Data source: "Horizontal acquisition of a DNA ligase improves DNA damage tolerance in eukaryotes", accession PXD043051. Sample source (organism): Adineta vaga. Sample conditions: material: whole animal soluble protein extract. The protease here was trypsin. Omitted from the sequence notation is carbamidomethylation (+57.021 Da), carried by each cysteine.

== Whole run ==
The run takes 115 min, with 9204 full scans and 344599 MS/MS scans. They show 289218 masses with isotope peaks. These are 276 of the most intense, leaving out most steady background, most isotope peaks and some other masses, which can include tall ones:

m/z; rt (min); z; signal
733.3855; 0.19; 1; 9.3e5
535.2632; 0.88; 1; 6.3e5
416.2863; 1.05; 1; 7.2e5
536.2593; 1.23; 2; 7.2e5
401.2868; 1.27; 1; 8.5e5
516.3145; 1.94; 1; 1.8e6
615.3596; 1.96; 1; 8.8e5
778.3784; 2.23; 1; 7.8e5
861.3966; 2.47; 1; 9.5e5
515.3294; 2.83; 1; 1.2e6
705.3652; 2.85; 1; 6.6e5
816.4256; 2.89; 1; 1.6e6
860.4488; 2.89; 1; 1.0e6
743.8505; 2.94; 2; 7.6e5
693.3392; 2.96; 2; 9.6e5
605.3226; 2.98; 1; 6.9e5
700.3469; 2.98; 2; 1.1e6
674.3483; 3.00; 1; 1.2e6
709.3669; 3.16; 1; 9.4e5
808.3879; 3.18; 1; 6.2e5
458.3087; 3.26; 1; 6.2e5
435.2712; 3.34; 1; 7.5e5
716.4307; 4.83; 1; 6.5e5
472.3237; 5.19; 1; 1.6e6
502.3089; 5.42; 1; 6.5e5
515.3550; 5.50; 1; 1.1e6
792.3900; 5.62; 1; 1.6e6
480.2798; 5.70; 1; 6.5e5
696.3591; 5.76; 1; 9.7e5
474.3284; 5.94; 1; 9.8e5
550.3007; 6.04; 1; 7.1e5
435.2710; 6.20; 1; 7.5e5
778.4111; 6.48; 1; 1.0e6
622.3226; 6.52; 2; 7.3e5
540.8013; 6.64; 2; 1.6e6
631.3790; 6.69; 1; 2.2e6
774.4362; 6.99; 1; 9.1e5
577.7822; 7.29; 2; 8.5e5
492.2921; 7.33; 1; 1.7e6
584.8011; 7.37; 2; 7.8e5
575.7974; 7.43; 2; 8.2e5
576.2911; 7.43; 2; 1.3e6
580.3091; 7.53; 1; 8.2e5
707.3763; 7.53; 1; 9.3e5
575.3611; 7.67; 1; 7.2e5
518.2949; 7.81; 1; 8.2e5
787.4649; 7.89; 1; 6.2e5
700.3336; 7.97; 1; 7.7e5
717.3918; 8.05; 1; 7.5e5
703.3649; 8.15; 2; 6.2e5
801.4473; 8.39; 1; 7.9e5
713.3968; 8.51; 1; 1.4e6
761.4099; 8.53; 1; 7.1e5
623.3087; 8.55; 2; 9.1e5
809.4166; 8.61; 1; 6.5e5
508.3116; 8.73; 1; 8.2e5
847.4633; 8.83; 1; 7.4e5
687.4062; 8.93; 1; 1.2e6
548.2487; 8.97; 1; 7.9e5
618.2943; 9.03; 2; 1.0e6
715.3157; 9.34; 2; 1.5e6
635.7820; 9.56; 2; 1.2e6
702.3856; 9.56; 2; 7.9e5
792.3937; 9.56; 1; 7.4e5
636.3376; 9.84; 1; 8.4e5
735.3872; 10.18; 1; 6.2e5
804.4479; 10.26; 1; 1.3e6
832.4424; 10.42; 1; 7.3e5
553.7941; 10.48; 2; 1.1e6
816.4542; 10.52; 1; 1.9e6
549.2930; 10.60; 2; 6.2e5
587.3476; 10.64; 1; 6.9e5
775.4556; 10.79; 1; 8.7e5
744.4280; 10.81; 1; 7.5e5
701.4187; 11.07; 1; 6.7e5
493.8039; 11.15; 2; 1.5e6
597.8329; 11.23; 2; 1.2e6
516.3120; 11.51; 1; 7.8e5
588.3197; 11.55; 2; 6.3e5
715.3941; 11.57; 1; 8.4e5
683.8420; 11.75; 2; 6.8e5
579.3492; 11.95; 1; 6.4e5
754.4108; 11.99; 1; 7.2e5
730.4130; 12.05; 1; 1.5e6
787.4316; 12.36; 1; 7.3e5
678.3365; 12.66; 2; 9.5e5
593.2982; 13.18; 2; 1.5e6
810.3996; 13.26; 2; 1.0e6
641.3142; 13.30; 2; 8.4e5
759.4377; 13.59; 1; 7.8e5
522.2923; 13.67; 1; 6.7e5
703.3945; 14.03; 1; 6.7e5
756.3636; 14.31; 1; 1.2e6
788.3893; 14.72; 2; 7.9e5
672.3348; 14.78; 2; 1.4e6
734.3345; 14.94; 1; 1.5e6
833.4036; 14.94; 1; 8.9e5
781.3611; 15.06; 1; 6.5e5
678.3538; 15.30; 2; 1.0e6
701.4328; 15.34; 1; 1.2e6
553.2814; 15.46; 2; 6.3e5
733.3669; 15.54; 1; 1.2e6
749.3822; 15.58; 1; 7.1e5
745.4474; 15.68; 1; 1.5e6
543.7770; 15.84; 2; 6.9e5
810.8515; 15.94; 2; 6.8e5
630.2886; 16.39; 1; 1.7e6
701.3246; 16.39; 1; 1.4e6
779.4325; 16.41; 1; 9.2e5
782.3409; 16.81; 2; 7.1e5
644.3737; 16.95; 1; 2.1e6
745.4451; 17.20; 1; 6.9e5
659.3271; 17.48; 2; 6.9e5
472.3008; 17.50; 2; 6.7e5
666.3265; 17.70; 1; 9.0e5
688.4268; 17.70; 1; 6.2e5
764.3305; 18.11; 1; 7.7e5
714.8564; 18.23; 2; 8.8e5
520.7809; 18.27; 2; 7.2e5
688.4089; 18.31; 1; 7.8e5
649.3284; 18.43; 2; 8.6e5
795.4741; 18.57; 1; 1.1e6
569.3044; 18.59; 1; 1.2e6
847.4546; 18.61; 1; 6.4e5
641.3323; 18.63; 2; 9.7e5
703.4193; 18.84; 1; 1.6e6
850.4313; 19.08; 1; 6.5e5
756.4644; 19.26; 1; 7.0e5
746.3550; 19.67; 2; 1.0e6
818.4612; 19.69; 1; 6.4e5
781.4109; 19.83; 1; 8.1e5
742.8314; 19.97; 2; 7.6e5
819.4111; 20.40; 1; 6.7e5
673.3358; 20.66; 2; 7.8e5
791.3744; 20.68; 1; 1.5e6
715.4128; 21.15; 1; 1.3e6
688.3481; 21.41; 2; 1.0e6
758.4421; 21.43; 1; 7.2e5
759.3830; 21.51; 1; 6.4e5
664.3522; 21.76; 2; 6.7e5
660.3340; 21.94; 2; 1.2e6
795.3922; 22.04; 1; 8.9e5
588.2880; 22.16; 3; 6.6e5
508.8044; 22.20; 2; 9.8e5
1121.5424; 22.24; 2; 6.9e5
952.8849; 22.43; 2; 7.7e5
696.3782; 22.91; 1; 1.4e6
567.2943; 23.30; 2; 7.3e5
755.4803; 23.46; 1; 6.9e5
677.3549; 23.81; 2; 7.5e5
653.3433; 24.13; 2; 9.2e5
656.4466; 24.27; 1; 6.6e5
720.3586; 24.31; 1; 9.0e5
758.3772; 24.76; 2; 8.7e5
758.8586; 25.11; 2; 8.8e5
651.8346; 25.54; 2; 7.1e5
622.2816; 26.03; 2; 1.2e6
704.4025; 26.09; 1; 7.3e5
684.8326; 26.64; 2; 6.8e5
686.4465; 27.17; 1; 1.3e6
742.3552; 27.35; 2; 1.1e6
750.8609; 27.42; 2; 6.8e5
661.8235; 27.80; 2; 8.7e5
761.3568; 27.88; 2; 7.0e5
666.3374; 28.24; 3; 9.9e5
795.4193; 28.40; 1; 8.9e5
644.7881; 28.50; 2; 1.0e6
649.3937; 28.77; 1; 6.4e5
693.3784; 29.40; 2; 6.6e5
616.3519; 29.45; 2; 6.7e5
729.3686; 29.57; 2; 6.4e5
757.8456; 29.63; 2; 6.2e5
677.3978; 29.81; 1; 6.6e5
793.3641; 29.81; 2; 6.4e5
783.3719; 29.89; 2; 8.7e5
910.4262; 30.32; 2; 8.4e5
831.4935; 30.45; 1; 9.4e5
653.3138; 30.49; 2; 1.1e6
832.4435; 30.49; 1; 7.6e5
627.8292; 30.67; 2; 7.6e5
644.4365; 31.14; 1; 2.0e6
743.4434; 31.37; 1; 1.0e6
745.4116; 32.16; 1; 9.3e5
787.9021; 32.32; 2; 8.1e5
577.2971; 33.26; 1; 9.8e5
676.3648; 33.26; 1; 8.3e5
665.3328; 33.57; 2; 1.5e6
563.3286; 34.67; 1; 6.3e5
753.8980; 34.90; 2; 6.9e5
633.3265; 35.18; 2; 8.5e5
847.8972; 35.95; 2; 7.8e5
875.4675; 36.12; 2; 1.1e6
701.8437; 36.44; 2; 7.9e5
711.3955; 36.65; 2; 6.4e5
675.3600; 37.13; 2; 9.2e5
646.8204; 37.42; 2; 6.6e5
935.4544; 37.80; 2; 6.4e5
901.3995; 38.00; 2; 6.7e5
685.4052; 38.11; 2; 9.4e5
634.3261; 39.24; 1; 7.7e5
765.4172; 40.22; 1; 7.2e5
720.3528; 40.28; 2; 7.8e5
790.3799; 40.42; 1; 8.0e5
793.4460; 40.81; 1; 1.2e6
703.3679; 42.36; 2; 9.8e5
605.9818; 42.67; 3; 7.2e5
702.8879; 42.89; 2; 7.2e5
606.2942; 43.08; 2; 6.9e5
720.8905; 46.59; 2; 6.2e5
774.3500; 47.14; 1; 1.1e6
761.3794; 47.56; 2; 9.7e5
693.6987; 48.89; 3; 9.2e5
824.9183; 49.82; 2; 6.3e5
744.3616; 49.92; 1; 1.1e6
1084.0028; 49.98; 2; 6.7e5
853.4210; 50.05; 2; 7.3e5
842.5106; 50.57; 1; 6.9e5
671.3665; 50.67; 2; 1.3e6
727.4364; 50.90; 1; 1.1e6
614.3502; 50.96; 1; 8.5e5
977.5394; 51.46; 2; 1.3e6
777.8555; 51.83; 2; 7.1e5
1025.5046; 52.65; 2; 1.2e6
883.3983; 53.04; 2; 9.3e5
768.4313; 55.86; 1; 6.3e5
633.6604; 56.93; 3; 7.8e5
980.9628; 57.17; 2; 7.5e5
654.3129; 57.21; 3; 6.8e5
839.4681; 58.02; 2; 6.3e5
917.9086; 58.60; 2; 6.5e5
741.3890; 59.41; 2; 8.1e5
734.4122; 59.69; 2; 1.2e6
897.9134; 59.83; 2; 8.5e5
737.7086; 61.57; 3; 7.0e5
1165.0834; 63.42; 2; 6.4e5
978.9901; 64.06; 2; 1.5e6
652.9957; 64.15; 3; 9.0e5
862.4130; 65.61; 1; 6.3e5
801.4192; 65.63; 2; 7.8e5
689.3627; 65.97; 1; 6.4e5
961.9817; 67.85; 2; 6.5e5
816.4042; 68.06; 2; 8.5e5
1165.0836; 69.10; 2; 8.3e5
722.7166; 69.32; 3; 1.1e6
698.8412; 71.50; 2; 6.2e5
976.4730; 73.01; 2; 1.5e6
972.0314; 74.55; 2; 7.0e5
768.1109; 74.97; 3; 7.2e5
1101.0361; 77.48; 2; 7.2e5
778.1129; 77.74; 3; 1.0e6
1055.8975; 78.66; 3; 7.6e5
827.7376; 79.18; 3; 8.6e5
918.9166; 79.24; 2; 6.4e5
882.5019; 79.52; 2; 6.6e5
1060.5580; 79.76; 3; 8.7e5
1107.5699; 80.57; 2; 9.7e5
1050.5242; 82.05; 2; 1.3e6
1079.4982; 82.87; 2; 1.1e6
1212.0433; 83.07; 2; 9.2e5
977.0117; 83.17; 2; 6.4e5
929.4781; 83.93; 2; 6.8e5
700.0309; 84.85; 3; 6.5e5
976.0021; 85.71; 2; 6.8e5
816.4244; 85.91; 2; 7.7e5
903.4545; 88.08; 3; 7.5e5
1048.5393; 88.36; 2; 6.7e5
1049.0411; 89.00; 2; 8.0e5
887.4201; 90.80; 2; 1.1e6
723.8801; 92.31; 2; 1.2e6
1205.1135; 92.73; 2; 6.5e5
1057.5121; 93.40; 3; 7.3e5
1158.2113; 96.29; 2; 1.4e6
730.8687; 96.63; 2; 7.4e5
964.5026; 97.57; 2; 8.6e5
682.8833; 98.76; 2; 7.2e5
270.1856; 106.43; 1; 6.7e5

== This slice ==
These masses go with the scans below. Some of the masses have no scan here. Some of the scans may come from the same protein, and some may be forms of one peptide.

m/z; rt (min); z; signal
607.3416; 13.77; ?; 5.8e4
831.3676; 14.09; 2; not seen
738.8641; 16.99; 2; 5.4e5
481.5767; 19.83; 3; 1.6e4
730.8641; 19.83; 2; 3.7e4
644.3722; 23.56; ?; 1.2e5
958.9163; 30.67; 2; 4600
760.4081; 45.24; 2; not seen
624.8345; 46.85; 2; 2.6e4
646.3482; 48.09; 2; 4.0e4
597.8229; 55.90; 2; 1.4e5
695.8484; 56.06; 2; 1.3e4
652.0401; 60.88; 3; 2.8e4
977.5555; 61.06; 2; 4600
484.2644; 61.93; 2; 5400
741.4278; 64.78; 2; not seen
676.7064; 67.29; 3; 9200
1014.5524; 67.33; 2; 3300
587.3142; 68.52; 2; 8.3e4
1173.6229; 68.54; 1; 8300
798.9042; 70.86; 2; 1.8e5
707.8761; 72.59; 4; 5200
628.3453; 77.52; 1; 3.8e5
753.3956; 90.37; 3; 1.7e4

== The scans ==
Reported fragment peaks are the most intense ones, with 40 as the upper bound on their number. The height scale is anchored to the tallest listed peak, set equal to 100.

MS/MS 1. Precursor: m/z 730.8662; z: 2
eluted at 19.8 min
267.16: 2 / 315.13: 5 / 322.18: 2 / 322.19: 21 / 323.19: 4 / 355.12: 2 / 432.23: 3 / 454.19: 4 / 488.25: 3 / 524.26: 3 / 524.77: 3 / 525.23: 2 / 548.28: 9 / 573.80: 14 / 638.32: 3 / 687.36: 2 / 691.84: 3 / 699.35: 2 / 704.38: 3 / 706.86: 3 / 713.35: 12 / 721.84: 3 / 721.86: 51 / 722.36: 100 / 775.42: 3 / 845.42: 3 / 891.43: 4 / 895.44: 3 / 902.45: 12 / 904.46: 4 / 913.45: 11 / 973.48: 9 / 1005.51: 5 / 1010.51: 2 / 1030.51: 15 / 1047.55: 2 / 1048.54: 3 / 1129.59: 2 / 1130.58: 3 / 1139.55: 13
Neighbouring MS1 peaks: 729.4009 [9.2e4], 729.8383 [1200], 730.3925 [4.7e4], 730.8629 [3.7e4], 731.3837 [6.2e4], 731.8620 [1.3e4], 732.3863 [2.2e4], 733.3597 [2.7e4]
Interpretation: QGEVGAGSARPEFR
Certainty: 99%
Protein: Plectin/eS10 N-terminal domain-containing protein (EDS130_LOCUS11294, A0A814BNF6, Adineta ricciae)
Assigned peaks: precursor-NH3²⁺ at 722.36, precursor-H2O²⁺ at 721.86, y2 at 322.19, y10-NH3 at 1030.51, y11²⁺ at 573.80, b12 at 1139.55, y8-NH3 at 902.45, b10 at 913.45, y4 at 548.28, y9-NH3 at 973.48, b3 at 315.13, b5-NH3 at 454.19, y12²⁺ at 638.32, y10 M+1 at 1048.54, y7-NH3 at 845.42, y6 at 775.42, y10²⁺ at 524.26, b10-H2O at 895.44, y11-NH3 M+1 at 1130.58, y5 at 704.38, y5-NH3 at 687.36, b6-NH3 at 525.23, y10 at 1047.55, b11 at 1010.51, y11-NH3 at 1129.59

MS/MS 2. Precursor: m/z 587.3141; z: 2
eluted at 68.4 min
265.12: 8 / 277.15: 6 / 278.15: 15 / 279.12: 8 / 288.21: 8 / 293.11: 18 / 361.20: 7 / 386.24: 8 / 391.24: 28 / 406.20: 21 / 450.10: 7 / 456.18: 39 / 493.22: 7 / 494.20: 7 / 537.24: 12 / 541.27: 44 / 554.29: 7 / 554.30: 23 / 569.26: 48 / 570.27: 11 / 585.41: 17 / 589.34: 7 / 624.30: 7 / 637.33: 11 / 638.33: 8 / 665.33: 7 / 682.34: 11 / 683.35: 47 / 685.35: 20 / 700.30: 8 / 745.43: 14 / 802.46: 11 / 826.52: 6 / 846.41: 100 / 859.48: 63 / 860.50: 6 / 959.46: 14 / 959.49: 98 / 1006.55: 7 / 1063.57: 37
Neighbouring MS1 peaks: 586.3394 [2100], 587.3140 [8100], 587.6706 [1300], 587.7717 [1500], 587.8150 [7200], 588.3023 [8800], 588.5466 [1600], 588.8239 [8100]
Interpretation: TLIYEYLMK
Certainty: 99%
Protein: Plectin/eS10 N-terminal domain-containing protein (EDS130_LOCUS11294, A0A814BNF6, Adineta ricciae)
Assigned peaks: y6 at 846.41, y7 at 959.49, internal IYEY at 569.26, y5 at 683.35, internal YEY at 456.18, y3 at 391.24, y4 at 554.30, internal IYE at 406.20, y2 at 278.15, internal EYLM at 537.24, y5-H2O at 665.33

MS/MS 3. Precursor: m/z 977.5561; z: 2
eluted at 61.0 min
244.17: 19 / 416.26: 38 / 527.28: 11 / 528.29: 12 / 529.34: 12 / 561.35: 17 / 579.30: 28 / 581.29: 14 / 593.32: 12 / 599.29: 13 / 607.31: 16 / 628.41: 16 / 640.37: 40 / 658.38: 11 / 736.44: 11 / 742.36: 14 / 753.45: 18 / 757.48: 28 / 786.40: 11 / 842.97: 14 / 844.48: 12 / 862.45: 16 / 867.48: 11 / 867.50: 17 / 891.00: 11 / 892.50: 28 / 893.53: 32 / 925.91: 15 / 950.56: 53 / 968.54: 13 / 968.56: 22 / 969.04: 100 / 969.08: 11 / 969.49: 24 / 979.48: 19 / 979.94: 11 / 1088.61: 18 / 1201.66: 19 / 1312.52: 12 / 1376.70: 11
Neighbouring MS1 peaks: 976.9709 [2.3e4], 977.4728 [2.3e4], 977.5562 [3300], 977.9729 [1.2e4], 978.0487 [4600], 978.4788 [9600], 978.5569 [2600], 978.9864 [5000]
Interpretation: AVVQELINHGHQVLGLAR
Certainty: 99%
Protein: NAD-dependent epimerase/dehydratase domain-containing protein (VCS650_LOCUS18010, A0A814L9V2, Adineta steineri)
Assigned peaks: precursor-NH3²⁺ at 969.04, y9 at 950.56, b6 at 640.37, y4 at 416.26, y8 at 893.53, y16²⁺ at 892.50, y11 at 1201.66, b7 at 753.45, b8 at 867.50, y6 at 628.41, y15²⁺ at 842.97, precursor-H2O²⁺ at 968.54, y5 at 529.34, b5 at 527.28

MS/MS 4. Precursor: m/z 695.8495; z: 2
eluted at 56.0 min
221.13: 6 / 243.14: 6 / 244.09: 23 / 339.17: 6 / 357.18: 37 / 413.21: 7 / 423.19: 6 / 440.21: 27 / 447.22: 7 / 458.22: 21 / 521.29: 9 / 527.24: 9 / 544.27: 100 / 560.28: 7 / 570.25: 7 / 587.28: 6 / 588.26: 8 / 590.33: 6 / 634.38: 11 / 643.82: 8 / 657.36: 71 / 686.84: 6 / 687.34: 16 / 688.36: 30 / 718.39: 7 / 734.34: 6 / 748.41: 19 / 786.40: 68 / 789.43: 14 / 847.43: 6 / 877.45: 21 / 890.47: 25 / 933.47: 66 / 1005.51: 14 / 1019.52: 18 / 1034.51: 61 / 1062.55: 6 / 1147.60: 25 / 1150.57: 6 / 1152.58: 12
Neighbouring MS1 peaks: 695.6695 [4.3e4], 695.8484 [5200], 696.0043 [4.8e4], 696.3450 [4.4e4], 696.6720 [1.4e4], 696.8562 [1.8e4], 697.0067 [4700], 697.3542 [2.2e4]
Interpretation: NELTFELPDNAK
Certainty: 99%
Protein: Major facilitator superfamily (MFS) profile domain-containing protein (XAT740_LOCUS30198, A0A815FJV4, Adineta ricciae)
Assigned peaks: y5 at 544.27, y6 at 657.36, y7 at 786.40, y8 at 933.47, y9 at 1034.51, b3 at 357.18, b4-H2O at 440.21, y10 at 1147.60, b2 at 244.09, b4 at 458.22, precursor-NH3²⁺ at 687.34, y5-NH3 at 527.24, b5-NH3 at 588.26, y4 at 447.22, precursor-H2O²⁺ at 686.84, b5-H2O at 587.28, b3-H2O at 339.17, b6 at 734.34, internal EL at 243.14, b7 at 847.43

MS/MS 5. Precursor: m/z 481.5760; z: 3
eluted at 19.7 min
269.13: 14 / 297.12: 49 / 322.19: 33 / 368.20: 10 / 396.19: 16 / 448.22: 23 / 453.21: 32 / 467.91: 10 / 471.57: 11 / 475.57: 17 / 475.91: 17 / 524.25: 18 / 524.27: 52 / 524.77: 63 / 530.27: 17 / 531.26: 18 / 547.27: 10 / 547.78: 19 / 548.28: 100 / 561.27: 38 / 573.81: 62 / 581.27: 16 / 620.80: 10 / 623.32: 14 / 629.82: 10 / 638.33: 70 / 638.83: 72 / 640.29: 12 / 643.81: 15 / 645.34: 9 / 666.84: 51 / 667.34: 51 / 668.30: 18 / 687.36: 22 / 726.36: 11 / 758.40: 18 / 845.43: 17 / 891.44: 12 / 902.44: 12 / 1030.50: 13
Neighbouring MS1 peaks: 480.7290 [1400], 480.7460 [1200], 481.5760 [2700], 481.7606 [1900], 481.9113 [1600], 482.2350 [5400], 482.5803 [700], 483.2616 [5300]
Interpretation: unknown

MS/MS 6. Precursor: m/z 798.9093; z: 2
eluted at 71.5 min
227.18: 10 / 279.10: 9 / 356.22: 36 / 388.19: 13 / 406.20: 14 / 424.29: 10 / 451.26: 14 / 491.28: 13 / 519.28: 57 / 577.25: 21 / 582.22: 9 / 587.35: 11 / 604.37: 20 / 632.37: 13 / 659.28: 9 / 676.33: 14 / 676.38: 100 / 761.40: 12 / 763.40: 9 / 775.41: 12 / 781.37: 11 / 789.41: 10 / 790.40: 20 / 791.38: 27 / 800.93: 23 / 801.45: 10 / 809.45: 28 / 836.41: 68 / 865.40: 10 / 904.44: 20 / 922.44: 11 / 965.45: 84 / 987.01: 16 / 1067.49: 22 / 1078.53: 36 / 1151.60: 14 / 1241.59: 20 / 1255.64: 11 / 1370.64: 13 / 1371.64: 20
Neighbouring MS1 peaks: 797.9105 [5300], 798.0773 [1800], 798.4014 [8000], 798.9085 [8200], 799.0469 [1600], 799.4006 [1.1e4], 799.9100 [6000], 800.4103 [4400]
Interpretation: LLEYLECPQYLR
Certainty: 99%
Protein: RNA methyltransferase-like protein (EDS130_LOCUS30321, A0A814XR65, Adineta ricciae)
Assigned peaks: y5 at 676.38, y7 at 965.45, y6 at 836.41, b4 at 519.28, b3 at 356.22, y8 at 1078.53, a5 at 604.37, y9 at 1241.59, y10 M+1 at 1371.64, precursor-NH3²⁺ at 790.40, internal LEY at 406.20, y3 at 451.26, a4 at 491.28, b5 at 632.37, y10 at 1370.64, internal LEY-H2O at 388.19, b6 at 761.40, b2 at 227.18
Another precursor seems to contribute: LLTAMYDLVGETDR (2+), giving y5 at 577.25, y6 at 676.33, y7 at 789.41, y8 at 904.44, y9 at 1067.49

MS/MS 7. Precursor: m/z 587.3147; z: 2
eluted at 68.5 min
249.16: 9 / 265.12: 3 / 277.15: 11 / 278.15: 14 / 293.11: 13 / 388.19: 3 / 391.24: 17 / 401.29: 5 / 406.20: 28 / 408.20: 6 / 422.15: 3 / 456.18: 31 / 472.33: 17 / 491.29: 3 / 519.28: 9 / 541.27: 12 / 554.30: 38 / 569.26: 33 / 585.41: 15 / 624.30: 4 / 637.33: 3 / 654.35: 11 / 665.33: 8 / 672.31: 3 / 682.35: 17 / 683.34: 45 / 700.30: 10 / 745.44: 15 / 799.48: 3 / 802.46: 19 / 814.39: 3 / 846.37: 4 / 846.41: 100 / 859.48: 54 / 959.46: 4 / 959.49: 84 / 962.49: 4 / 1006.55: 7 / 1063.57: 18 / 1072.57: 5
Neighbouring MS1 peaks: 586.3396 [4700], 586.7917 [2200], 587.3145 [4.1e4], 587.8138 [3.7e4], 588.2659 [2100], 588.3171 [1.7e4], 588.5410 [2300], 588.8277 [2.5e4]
Same precursor as scan 2 and at about the same time. Recurring here: that scan's y2, y3, y4, y5, y6 and y7.
Interpretation: TLIYEYLMK
Certainty: 99%
Protein: Plectin/eS10 N-terminal domain-containing protein (EDS130_LOCUS11294, A0A814BNF6, Adineta ricciae)
Assigned peaks: y6 at 846.41, y7 at 959.49, y5 at 683.34, y4 at 554.30, internal IYEY at 569.26, internal YEY at 456.18, internal IYE at 406.20, y3 at 391.24, y2 at 278.15, internal YE at 293.11, internal IY at 277.15, internal IY-CO at 249.16, internal LIYE at 519.28, y5-H2O at 665.33, internal YLM at 408.20, y8 at 1072.57, internal IYE-H2O at 388.19, b4 at 491.29, internal YE-CO at 265.12

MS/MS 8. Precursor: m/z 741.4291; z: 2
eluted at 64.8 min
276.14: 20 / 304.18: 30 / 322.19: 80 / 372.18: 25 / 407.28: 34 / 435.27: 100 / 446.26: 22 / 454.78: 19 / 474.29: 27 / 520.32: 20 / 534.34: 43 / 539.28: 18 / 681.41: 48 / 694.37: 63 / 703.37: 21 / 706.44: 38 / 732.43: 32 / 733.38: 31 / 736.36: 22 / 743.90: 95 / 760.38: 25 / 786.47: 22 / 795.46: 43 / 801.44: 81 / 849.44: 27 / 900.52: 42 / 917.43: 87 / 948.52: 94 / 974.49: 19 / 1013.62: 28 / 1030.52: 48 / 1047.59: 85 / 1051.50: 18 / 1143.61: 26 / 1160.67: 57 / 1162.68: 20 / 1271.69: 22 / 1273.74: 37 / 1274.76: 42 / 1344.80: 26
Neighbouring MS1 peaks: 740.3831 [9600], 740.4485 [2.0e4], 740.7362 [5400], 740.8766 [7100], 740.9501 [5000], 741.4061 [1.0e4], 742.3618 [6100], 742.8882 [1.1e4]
Interpretation: HALIVFGGLQGLEK
Certainty: 99%
Protein: RNA methyltransferase-like protein (EDS130_LOCUS30321, A0A814XR65, Adineta ricciae)
Assigned peaks: b4 at 435.27, y9 at 948.52, y10 at 1047.59, y8 at 801.44, b3 at 322.19, y11 at 1160.67, b6 at 681.41, b8 at 795.46, b5 at 534.34, y12 at 1273.74, a4 at 407.28, precursor-H2O²⁺ at 732.43, b3-H2O at 304.18, y13 at 1344.80, y4 at 446.26

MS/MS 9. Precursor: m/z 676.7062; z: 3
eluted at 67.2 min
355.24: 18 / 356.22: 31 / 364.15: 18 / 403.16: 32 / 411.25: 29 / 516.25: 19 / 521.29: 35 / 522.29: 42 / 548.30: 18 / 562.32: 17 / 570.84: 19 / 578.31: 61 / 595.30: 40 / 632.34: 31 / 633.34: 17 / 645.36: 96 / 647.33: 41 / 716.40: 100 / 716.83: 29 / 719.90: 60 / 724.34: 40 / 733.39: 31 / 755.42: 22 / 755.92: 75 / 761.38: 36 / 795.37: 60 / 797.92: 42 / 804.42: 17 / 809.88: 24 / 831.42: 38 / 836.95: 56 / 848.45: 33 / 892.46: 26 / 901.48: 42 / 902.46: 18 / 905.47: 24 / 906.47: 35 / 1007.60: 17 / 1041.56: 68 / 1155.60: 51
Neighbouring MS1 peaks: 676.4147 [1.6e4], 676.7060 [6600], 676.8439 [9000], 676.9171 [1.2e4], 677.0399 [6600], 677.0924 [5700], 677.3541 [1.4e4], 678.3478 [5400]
Interpretation: LLEYAGLLNPLDAPHHVR
Certainty: 99%
Protein: a variant or close relative of RNA methyltransferase-like protein (EDS130_LOCUS30321, A0A814XR65, Adineta ricciae)
Assigned peaks: y6 at 716.40, y5 at 645.36, y9 at 1041.56, y10²⁺ at 578.31, y13²⁺ at 719.90, y15²⁺ at 836.95, y10 at 1155.60, y16²⁺ at 901.48, b6 at 647.33, y7 at 831.42, y9²⁺ at 521.29, b3 at 356.22, y3 at 411.25, y16-H2O²⁺ at 892.46, y14²⁺ at 755.42, internal AGLL at 355.24, y4 at 548.30, internal EYA at 364.15

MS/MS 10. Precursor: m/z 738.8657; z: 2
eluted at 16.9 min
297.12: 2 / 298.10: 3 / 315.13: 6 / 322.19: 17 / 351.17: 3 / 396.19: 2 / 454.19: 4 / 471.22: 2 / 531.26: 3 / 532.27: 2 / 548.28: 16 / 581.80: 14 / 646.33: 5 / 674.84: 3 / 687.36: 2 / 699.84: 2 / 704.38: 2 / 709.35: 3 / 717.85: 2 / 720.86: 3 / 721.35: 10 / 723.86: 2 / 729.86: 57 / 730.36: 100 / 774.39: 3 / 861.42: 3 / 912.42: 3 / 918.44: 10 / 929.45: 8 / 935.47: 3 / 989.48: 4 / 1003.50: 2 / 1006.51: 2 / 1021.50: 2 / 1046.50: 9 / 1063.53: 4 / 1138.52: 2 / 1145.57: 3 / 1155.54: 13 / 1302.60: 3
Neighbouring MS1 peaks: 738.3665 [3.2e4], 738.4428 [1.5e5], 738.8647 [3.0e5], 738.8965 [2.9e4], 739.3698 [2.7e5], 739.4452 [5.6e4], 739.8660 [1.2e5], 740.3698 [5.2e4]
Interpretation: no confident match

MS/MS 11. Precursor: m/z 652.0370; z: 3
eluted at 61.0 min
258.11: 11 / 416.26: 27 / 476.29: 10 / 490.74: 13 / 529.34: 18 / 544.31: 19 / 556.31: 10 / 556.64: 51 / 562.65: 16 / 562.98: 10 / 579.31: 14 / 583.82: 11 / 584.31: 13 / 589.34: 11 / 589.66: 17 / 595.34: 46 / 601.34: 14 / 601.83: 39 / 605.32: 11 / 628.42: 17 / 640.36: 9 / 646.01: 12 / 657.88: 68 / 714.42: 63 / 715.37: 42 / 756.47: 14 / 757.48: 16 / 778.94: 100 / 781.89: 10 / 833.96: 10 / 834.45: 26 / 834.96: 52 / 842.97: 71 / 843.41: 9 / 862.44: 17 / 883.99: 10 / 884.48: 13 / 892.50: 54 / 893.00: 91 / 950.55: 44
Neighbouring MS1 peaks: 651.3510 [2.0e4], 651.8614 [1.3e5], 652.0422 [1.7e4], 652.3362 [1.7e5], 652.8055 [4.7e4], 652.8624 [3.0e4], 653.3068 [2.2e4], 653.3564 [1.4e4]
Same neutral mass as scan 3, in a different charge state and at about the same time. Shared peaks include scan 3's b6, y4, y5, y6, y9, y15²⁺ and y16²⁺.
Interpretation: AVVQELINHGHQVLGLAR
Certainty: 99%
Protein: NAD-dependent epimerase/dehydratase domain-containing protein (VCS650_LOCUS18010, A0A814L9V2, Adineta steineri)
Assigned peaks: y14²⁺ at 778.94, y16²⁺ M+1 at 893.00, y15²⁺ at 842.97, y12²⁺ at 657.88, y13²⁺ at 714.42, y16²⁺ at 892.50, y16³⁺ at 595.34, y9 at 950.55, y4 at 416.26, y15-NH3²⁺ at 834.45, y10²⁺ at 544.31, y5 at 529.34, y6 at 628.42, y11²⁺ at 601.34, y7 at 756.47, internal QE at 258.11, y16-NH3²⁺ at 883.99, y15-H2O²⁺ at 833.96, b6 at 640.36

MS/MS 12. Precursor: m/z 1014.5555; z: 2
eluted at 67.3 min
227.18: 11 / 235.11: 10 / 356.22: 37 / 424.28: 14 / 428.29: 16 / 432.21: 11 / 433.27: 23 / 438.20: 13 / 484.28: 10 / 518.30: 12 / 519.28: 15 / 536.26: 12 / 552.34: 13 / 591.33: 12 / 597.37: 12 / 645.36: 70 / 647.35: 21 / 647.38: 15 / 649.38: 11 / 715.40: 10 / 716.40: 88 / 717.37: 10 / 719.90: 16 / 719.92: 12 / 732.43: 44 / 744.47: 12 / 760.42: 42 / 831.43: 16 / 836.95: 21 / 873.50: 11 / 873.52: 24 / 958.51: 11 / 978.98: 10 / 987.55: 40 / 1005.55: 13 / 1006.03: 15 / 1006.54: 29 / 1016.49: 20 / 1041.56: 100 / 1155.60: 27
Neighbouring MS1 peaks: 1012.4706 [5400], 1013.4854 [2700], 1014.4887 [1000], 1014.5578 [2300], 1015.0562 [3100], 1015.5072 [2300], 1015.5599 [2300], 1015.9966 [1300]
The same neutral mass as scan 9, in a different charge state and at about the same time. The peaks in common include scan 9's b6, y5, y6, y7, y9, y10, y13²⁺ and y15²⁺.
Interpretation: LLEYAGLLNPLDAPHHVR
Certainty: 99%
Protein: a variant or close relative of RNA methyltransferase-like protein (EDS130_LOCUS30321, A0A814XR65, Adineta ricciae)
Assigned peaks: y9 at 1041.56, y6 at 716.40, y5 at 645.36, a7 at 732.43, b7 at 760.42, b9 at 987.55, b3 at 356.22, precursor-NH3²⁺ M+1 at 1006.54, y10 at 1155.60, b8 at 873.52, y15²⁺ at 836.95, b6 at 647.35, y7 at 831.43, y13²⁺ at 719.90, b4 at 519.28, precursor-NH3²⁺ at 1006.03, precursor-H2O²⁺ at 1005.55, b2 at 227.18, internal YA at 235.11

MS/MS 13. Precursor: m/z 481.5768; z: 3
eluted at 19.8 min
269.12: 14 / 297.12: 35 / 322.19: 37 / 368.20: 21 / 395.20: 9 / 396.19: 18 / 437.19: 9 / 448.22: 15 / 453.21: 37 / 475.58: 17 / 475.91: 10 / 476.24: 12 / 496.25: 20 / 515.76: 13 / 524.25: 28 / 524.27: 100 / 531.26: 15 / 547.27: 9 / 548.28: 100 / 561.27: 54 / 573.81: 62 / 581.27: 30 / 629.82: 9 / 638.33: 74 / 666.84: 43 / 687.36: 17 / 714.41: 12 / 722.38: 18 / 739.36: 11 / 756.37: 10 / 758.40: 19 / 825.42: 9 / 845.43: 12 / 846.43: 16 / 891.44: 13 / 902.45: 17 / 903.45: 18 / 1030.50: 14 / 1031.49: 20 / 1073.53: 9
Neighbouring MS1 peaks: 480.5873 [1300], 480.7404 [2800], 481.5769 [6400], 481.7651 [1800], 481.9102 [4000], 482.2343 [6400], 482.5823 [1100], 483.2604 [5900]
Interpretation: not identified

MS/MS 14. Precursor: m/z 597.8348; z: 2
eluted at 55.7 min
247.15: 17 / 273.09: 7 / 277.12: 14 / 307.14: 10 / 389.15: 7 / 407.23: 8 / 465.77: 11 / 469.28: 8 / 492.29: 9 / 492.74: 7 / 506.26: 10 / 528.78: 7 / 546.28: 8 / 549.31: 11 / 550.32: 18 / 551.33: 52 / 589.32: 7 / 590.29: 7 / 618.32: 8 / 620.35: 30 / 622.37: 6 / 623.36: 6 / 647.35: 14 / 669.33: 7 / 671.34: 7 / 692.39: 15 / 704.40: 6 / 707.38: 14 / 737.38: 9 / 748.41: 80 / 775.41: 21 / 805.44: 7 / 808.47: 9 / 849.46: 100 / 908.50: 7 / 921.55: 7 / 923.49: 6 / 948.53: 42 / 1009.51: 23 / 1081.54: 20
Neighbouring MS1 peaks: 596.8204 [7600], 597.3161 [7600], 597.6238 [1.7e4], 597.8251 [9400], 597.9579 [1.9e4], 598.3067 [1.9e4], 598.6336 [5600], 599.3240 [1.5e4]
Interpretation: VFVTGAAGFIGR
Certainty: 99%
Protein: NAD-dependent epimerase/dehydratase domain-containing protein (VCS650_LOCUS18010, A0A814L9V2, Adineta steineri)
Assigned peaks: y9 at 849.46, y8 at 748.41, y10 at 948.53, y6 at 620.35, b2 at 247.15, y5 at 549.31, y10-H2O²⁺ at 465.77, y4 at 492.29, precursor-NH3²⁺ at 589.32

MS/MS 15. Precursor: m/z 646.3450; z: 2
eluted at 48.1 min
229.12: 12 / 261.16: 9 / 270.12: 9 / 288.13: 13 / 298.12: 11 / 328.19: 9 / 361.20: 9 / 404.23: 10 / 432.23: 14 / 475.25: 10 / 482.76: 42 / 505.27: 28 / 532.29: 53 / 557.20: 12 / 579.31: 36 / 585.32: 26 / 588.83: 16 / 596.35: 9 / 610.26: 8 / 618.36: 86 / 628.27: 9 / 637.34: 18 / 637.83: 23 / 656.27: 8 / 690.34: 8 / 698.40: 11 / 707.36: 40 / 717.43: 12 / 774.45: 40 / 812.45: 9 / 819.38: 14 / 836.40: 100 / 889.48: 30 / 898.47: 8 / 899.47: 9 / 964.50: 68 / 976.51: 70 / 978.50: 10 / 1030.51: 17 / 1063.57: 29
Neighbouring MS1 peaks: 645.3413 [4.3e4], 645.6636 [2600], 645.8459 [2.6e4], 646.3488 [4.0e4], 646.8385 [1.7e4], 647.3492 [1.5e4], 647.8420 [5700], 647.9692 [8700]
Interpretation: DLVKEQFAWR
Certainty: 99%
Protein: Plectin/eS10 N-terminal domain-containing protein (EDS130_LOCUS11294, A0A814BNF6, Adineta ricciae)
Assigned peaks: y6 at 836.40, y7 at 964.50, y8²⁺ at 532.29, y7²⁺ at 482.76, y5 at 707.36, y4 at 579.31, y8 at 1063.57, b5 at 585.32, precursor-NH3²⁺ at 637.83, precursor-H2O²⁺ at 637.34, y9²⁺ at 588.83, y3 at 432.23, y6-NH3 at 819.38, b2 at 229.12, b3 at 328.19, y2 at 361.20, y5-NH3 at 690.34

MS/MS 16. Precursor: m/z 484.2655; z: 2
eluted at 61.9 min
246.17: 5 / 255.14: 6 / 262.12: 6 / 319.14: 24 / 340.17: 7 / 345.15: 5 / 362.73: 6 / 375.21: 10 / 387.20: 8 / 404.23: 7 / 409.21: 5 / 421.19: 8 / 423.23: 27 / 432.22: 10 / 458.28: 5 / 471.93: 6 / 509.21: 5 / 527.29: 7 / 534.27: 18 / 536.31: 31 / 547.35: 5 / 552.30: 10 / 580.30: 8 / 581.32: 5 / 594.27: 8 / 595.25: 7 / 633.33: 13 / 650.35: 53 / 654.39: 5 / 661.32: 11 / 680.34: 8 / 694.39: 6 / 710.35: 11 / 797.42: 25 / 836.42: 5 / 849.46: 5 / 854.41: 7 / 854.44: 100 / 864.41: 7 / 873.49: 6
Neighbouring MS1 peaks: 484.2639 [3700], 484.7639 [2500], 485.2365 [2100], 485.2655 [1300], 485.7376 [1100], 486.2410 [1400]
Interpretation: IGFNIFEK
Certainty: 99%
Protein: Amine oxidase (EDS130_LOCUS24941, A0A814VVH4, Adineta ricciae)
Assigned peaks: y7 at 854.44, y5 at 650.35, y4 at 536.31, y3 at 423.23, y6 at 797.42, internal GFN at 319.14, y5-NH3 at 633.33, b4 at 432.22, b5-H2O at 527.29, internal FN at 262.12, y7-H2O at 836.42

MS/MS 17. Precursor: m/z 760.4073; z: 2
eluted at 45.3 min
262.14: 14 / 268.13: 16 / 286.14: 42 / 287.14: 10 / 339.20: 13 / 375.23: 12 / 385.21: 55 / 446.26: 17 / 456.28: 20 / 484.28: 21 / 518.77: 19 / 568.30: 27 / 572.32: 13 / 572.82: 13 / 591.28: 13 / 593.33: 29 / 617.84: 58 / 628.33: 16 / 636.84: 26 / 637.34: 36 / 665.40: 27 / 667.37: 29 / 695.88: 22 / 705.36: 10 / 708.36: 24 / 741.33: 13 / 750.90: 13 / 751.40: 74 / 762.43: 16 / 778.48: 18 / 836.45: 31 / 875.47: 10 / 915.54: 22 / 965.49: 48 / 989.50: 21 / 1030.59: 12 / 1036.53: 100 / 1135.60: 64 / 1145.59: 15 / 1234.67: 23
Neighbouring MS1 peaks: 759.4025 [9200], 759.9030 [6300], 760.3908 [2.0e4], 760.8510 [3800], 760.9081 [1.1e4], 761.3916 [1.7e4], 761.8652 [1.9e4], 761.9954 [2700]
Interpretation: EGVVVAEKDFALDK
Certainty: 99%
Protein: Plectin/eS10 N-terminal domain-containing protein (EDS130_LOCUS11294, A0A814BNF6, Adineta ricciae)
Assigned peaks: y9 at 1036.53, precursor-H2O²⁺ at 751.40, y10 at 1135.60, y11²⁺ at 617.84, b4 at 385.21, y8 at 965.49, b3 at 286.14, y7 at 836.45, y12²⁺ at 667.37, y5 at 593.33, y10²⁺ at 568.30, y6 at 708.36, y11 at 1234.67, y13²⁺ at 695.88, b5 at 484.28, a5 at 456.28, y9²⁺ at 518.77, y4 at 446.26, b3-H2O at 268.13, b11 at 1145.59, y2 at 262.14, y3 at 375.23

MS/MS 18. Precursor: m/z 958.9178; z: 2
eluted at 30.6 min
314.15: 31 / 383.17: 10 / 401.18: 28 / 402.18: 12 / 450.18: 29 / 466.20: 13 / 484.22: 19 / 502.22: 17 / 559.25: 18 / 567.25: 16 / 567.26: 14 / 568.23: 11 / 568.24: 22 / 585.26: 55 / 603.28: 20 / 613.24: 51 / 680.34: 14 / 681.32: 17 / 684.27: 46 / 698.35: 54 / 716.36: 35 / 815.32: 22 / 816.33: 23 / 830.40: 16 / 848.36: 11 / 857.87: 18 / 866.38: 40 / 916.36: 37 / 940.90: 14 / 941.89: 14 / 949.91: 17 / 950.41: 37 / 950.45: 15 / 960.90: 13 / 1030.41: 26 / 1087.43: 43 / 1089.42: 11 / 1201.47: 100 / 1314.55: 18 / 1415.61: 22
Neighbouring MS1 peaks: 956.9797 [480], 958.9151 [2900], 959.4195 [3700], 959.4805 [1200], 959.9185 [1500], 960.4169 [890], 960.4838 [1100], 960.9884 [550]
Interpretation: unidentified

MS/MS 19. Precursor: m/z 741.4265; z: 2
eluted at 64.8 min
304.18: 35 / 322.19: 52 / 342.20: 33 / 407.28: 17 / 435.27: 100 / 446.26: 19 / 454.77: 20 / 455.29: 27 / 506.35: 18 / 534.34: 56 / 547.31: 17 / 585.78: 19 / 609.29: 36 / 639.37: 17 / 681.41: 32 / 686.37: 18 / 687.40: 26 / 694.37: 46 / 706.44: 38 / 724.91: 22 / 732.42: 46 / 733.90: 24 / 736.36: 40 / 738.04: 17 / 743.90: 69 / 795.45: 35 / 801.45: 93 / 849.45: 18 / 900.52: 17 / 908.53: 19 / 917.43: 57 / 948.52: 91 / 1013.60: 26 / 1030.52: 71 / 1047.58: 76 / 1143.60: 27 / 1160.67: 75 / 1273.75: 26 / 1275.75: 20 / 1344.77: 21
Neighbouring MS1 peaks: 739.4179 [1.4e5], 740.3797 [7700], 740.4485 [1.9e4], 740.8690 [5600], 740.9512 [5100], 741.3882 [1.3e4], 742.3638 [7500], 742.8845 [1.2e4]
Same precursor as scan 8 and at about the same time. Shared peaks include that scan's b6, b8, y4, y8, y9, y10, y11 and y12.
Interpretation: HALIVFGGLQGLEK
Certainty: 99%
Protein: RNA methyltransferase-like protein (EDS130_LOCUS30321, A0A814XR65, Adineta ricciae)
Assigned peaks: b4 at 435.27, y8 at 801.45, y9 at 948.52, y10 at 1047.58, y11 at 1160.67, b5 at 534.34, b3 at 322.19, precursor-H2O²⁺ at 732.42, b3-H2O at 304.18, b8 at 795.45, b6 at 681.41, y12 at 1273.75, y6 at 687.40, b9²⁺ at 454.77, b9 at 908.53, y4 at 446.26, a5 at 506.35, a4 at 407.28, b11²⁺ at 547.31

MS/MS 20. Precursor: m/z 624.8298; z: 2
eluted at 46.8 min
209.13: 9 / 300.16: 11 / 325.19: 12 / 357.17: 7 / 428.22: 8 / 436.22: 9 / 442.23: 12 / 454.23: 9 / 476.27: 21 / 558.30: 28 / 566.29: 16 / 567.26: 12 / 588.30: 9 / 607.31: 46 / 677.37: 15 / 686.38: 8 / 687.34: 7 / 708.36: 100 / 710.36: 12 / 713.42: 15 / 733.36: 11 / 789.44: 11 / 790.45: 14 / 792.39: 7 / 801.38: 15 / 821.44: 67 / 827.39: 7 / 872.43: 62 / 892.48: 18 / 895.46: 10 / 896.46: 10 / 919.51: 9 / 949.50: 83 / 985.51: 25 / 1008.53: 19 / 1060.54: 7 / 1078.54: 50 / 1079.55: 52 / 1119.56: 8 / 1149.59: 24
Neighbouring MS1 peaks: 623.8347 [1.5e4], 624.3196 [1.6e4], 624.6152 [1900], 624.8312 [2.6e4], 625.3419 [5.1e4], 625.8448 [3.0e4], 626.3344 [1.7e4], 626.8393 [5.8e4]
Interpretation: VAEGALTMIESK
Certainty: 99%
Protein: Major facilitator superfamily (MFS) profile domain-containing protein (XAT740_LOCUS30198, A0A815FJV4, Adineta ricciae)
Assigned peaks: y6 at 708.36, y9 at 949.50, y7 at 821.44, y10 M+1 at 1079.55, y10 at 1078.54, y5 at 607.31, y11 at 1149.59, y4 at 476.27, y8 at 892.48, y11-H2O²⁺ at 566.29, b3 at 300.16, b5 at 428.22, y10-H2O at 1060.54, b4 at 357.17

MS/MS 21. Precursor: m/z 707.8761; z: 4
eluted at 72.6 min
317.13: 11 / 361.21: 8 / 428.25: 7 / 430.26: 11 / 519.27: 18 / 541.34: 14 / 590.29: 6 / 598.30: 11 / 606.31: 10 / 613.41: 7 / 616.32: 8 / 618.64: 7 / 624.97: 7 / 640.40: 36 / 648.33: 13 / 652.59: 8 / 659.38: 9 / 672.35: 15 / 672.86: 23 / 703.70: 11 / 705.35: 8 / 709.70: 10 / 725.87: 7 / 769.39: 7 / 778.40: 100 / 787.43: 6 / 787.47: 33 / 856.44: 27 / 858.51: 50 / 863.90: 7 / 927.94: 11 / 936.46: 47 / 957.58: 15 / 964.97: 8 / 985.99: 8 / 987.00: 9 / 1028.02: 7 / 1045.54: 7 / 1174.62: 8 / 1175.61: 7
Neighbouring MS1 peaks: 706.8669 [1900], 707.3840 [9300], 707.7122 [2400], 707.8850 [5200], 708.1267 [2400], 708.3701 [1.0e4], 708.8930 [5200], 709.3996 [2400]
Interpretation: KLLDAVFAVCGVPDSHFRPISSAVDK
Certainty: 40%
Assigned peaks: y14²⁺ at 778.40, b8 at 858.51, y17²⁺ at 936.46, b6 at 640.40, b7 at 787.47, y16²⁺ at 856.44, y12²⁺ M+1 at 672.86, b9 at 957.58, y12²⁺ at 672.35, b5 at 541.34, internal VCG at 317.13, y17-NH3²⁺ at 927.94, y6 at 606.31, b11 at 1174.62, y3 at 361.21, y18²⁺ at 985.99, y14-H2O²⁺ at 769.39

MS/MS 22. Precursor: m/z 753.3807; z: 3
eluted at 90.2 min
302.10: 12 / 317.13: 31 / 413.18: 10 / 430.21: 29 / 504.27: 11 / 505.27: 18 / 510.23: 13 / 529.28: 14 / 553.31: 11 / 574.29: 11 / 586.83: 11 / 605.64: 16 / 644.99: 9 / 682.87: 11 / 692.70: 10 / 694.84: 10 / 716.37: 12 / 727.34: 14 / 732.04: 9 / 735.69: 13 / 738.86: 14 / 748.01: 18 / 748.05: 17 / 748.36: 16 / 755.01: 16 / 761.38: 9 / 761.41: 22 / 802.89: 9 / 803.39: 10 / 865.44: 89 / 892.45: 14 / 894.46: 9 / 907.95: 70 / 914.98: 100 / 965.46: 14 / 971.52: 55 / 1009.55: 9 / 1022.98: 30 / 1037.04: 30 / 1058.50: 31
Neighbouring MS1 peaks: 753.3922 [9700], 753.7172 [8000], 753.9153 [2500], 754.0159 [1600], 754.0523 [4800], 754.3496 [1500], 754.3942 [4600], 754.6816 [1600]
Interpretation: unidentified

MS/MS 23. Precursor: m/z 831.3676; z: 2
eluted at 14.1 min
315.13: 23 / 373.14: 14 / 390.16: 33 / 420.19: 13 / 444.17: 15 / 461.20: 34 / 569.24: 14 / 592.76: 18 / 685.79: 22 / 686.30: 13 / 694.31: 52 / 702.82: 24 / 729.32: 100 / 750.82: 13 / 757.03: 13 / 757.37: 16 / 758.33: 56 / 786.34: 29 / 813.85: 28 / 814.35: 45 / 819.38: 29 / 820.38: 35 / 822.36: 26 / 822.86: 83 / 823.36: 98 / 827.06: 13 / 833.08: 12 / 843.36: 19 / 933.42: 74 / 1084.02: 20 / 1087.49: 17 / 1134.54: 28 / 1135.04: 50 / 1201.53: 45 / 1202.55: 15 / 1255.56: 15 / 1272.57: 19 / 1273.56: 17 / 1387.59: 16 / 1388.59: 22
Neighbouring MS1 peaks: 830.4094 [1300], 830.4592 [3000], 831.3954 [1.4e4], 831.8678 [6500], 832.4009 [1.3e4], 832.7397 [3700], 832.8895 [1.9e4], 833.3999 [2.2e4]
Interpretation: no confident match

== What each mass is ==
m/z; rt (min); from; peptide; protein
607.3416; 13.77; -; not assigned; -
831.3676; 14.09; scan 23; not assigned; -
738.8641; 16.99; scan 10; not assigned; -
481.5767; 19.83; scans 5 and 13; not assigned; -
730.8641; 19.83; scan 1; QGEVGAGSARPEFR; Plectin/eS10 N-terminal domain-containing protein (A0A814BNF6)
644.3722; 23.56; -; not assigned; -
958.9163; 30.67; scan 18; not assigned; -
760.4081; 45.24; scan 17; EGVVVAEKDFALDK; Plectin/eS10 N-terminal domain-containing protein (A0A814BNF6)
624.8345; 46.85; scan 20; VAEGALTMIESK; Major facilitator superfamily (MFS) profile domain-containing protein (A0A815FJV4)
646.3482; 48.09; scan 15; DLVKEQFAWR; Plectin/eS10 N-terminal domain-containing protein (A0A814BNF6)
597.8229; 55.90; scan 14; VFVTGAAGFIGR; NAD-dependent epimerase/dehydratase domain-containing protein (A0A814L9V2)
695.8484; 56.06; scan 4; NELTFELPDNAK; Major facilitator superfamily (MFS) profile domain-containing protein (A0A815FJV4)
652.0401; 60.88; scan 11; AVVQELINHGHQVLGLAR; NAD-dependent epimerase/dehydratase domain-containing protein (A0A814L9V2)
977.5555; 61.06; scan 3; AVVQELINHGHQVLGLAR; NAD-dependent epimerase/dehydratase domain-containing protein (A0A814L9V2)
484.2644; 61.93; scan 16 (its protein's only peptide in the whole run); IGFNIFEK; Amine oxidase (A0A814VVH4) (rests on one peptide)
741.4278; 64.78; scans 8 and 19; HALIVFGGLQGLEK; RNA methyltransferase-like protein (A0A814XR65)
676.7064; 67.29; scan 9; LLEYAGLLNPLDAPHHVR; a variant or close relative of RNA methyltransferase-like protein (A0A814XR65)
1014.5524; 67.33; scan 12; LLEYAGLLNPLDAPHHVR; a variant or close relative of RNA methyltransferase-like protein (A0A814XR65)
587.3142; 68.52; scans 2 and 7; TLIYEYLMK; Plectin/eS10 N-terminal domain-containing protein (A0A814BNF6)
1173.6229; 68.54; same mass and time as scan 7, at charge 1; TLIYEYLMK; Plectin/eS10 N-terminal domain-containing protein (A0A814BNF6)
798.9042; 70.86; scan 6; LLEYLECPQYLR; RNA methyltransferase-like protein (A0A814XR65)
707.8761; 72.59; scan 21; KLLDAVFAVCGVPDSHFRPISSAVDK (only a guess); -
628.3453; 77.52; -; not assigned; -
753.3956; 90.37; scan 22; not assigned; -

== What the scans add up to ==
- Scans 1, 2, 7, 15 and 17: 4 peptides of Plectin/eS10 N-terminal domain-containing protein (EDS130_LOCUS11294, A0A814BNF6, Adineta ricciae). These scans cover residues 9-31, 53-62 and 130-143 of its 166 residues.
- Scans 3, 11 and 14: 2 peptides of NAD-dependent epimerase/dehydratase domain-containing protein (VCS650_LOCUS18010, A0A814L9V2, Adineta steineri). These scans cover residues 3-32 of its 305 residues.
- Scans 4 and 20: 2 peptides of Major facilitator superfamily (MFS) profile domain-containing protein (XAT740_LOCUS30198, A0A815FJV4, Adineta ricciae). These scans cover residues 23-34 and 131-142 of its 865 residues.
- Scans 6, 8, 9, 12 and 19: 3 peptides of RNA methyltransferase-like protein (EDS130_LOCUS30321, A0A814XR65, Adineta ricciae) or of its close relatives.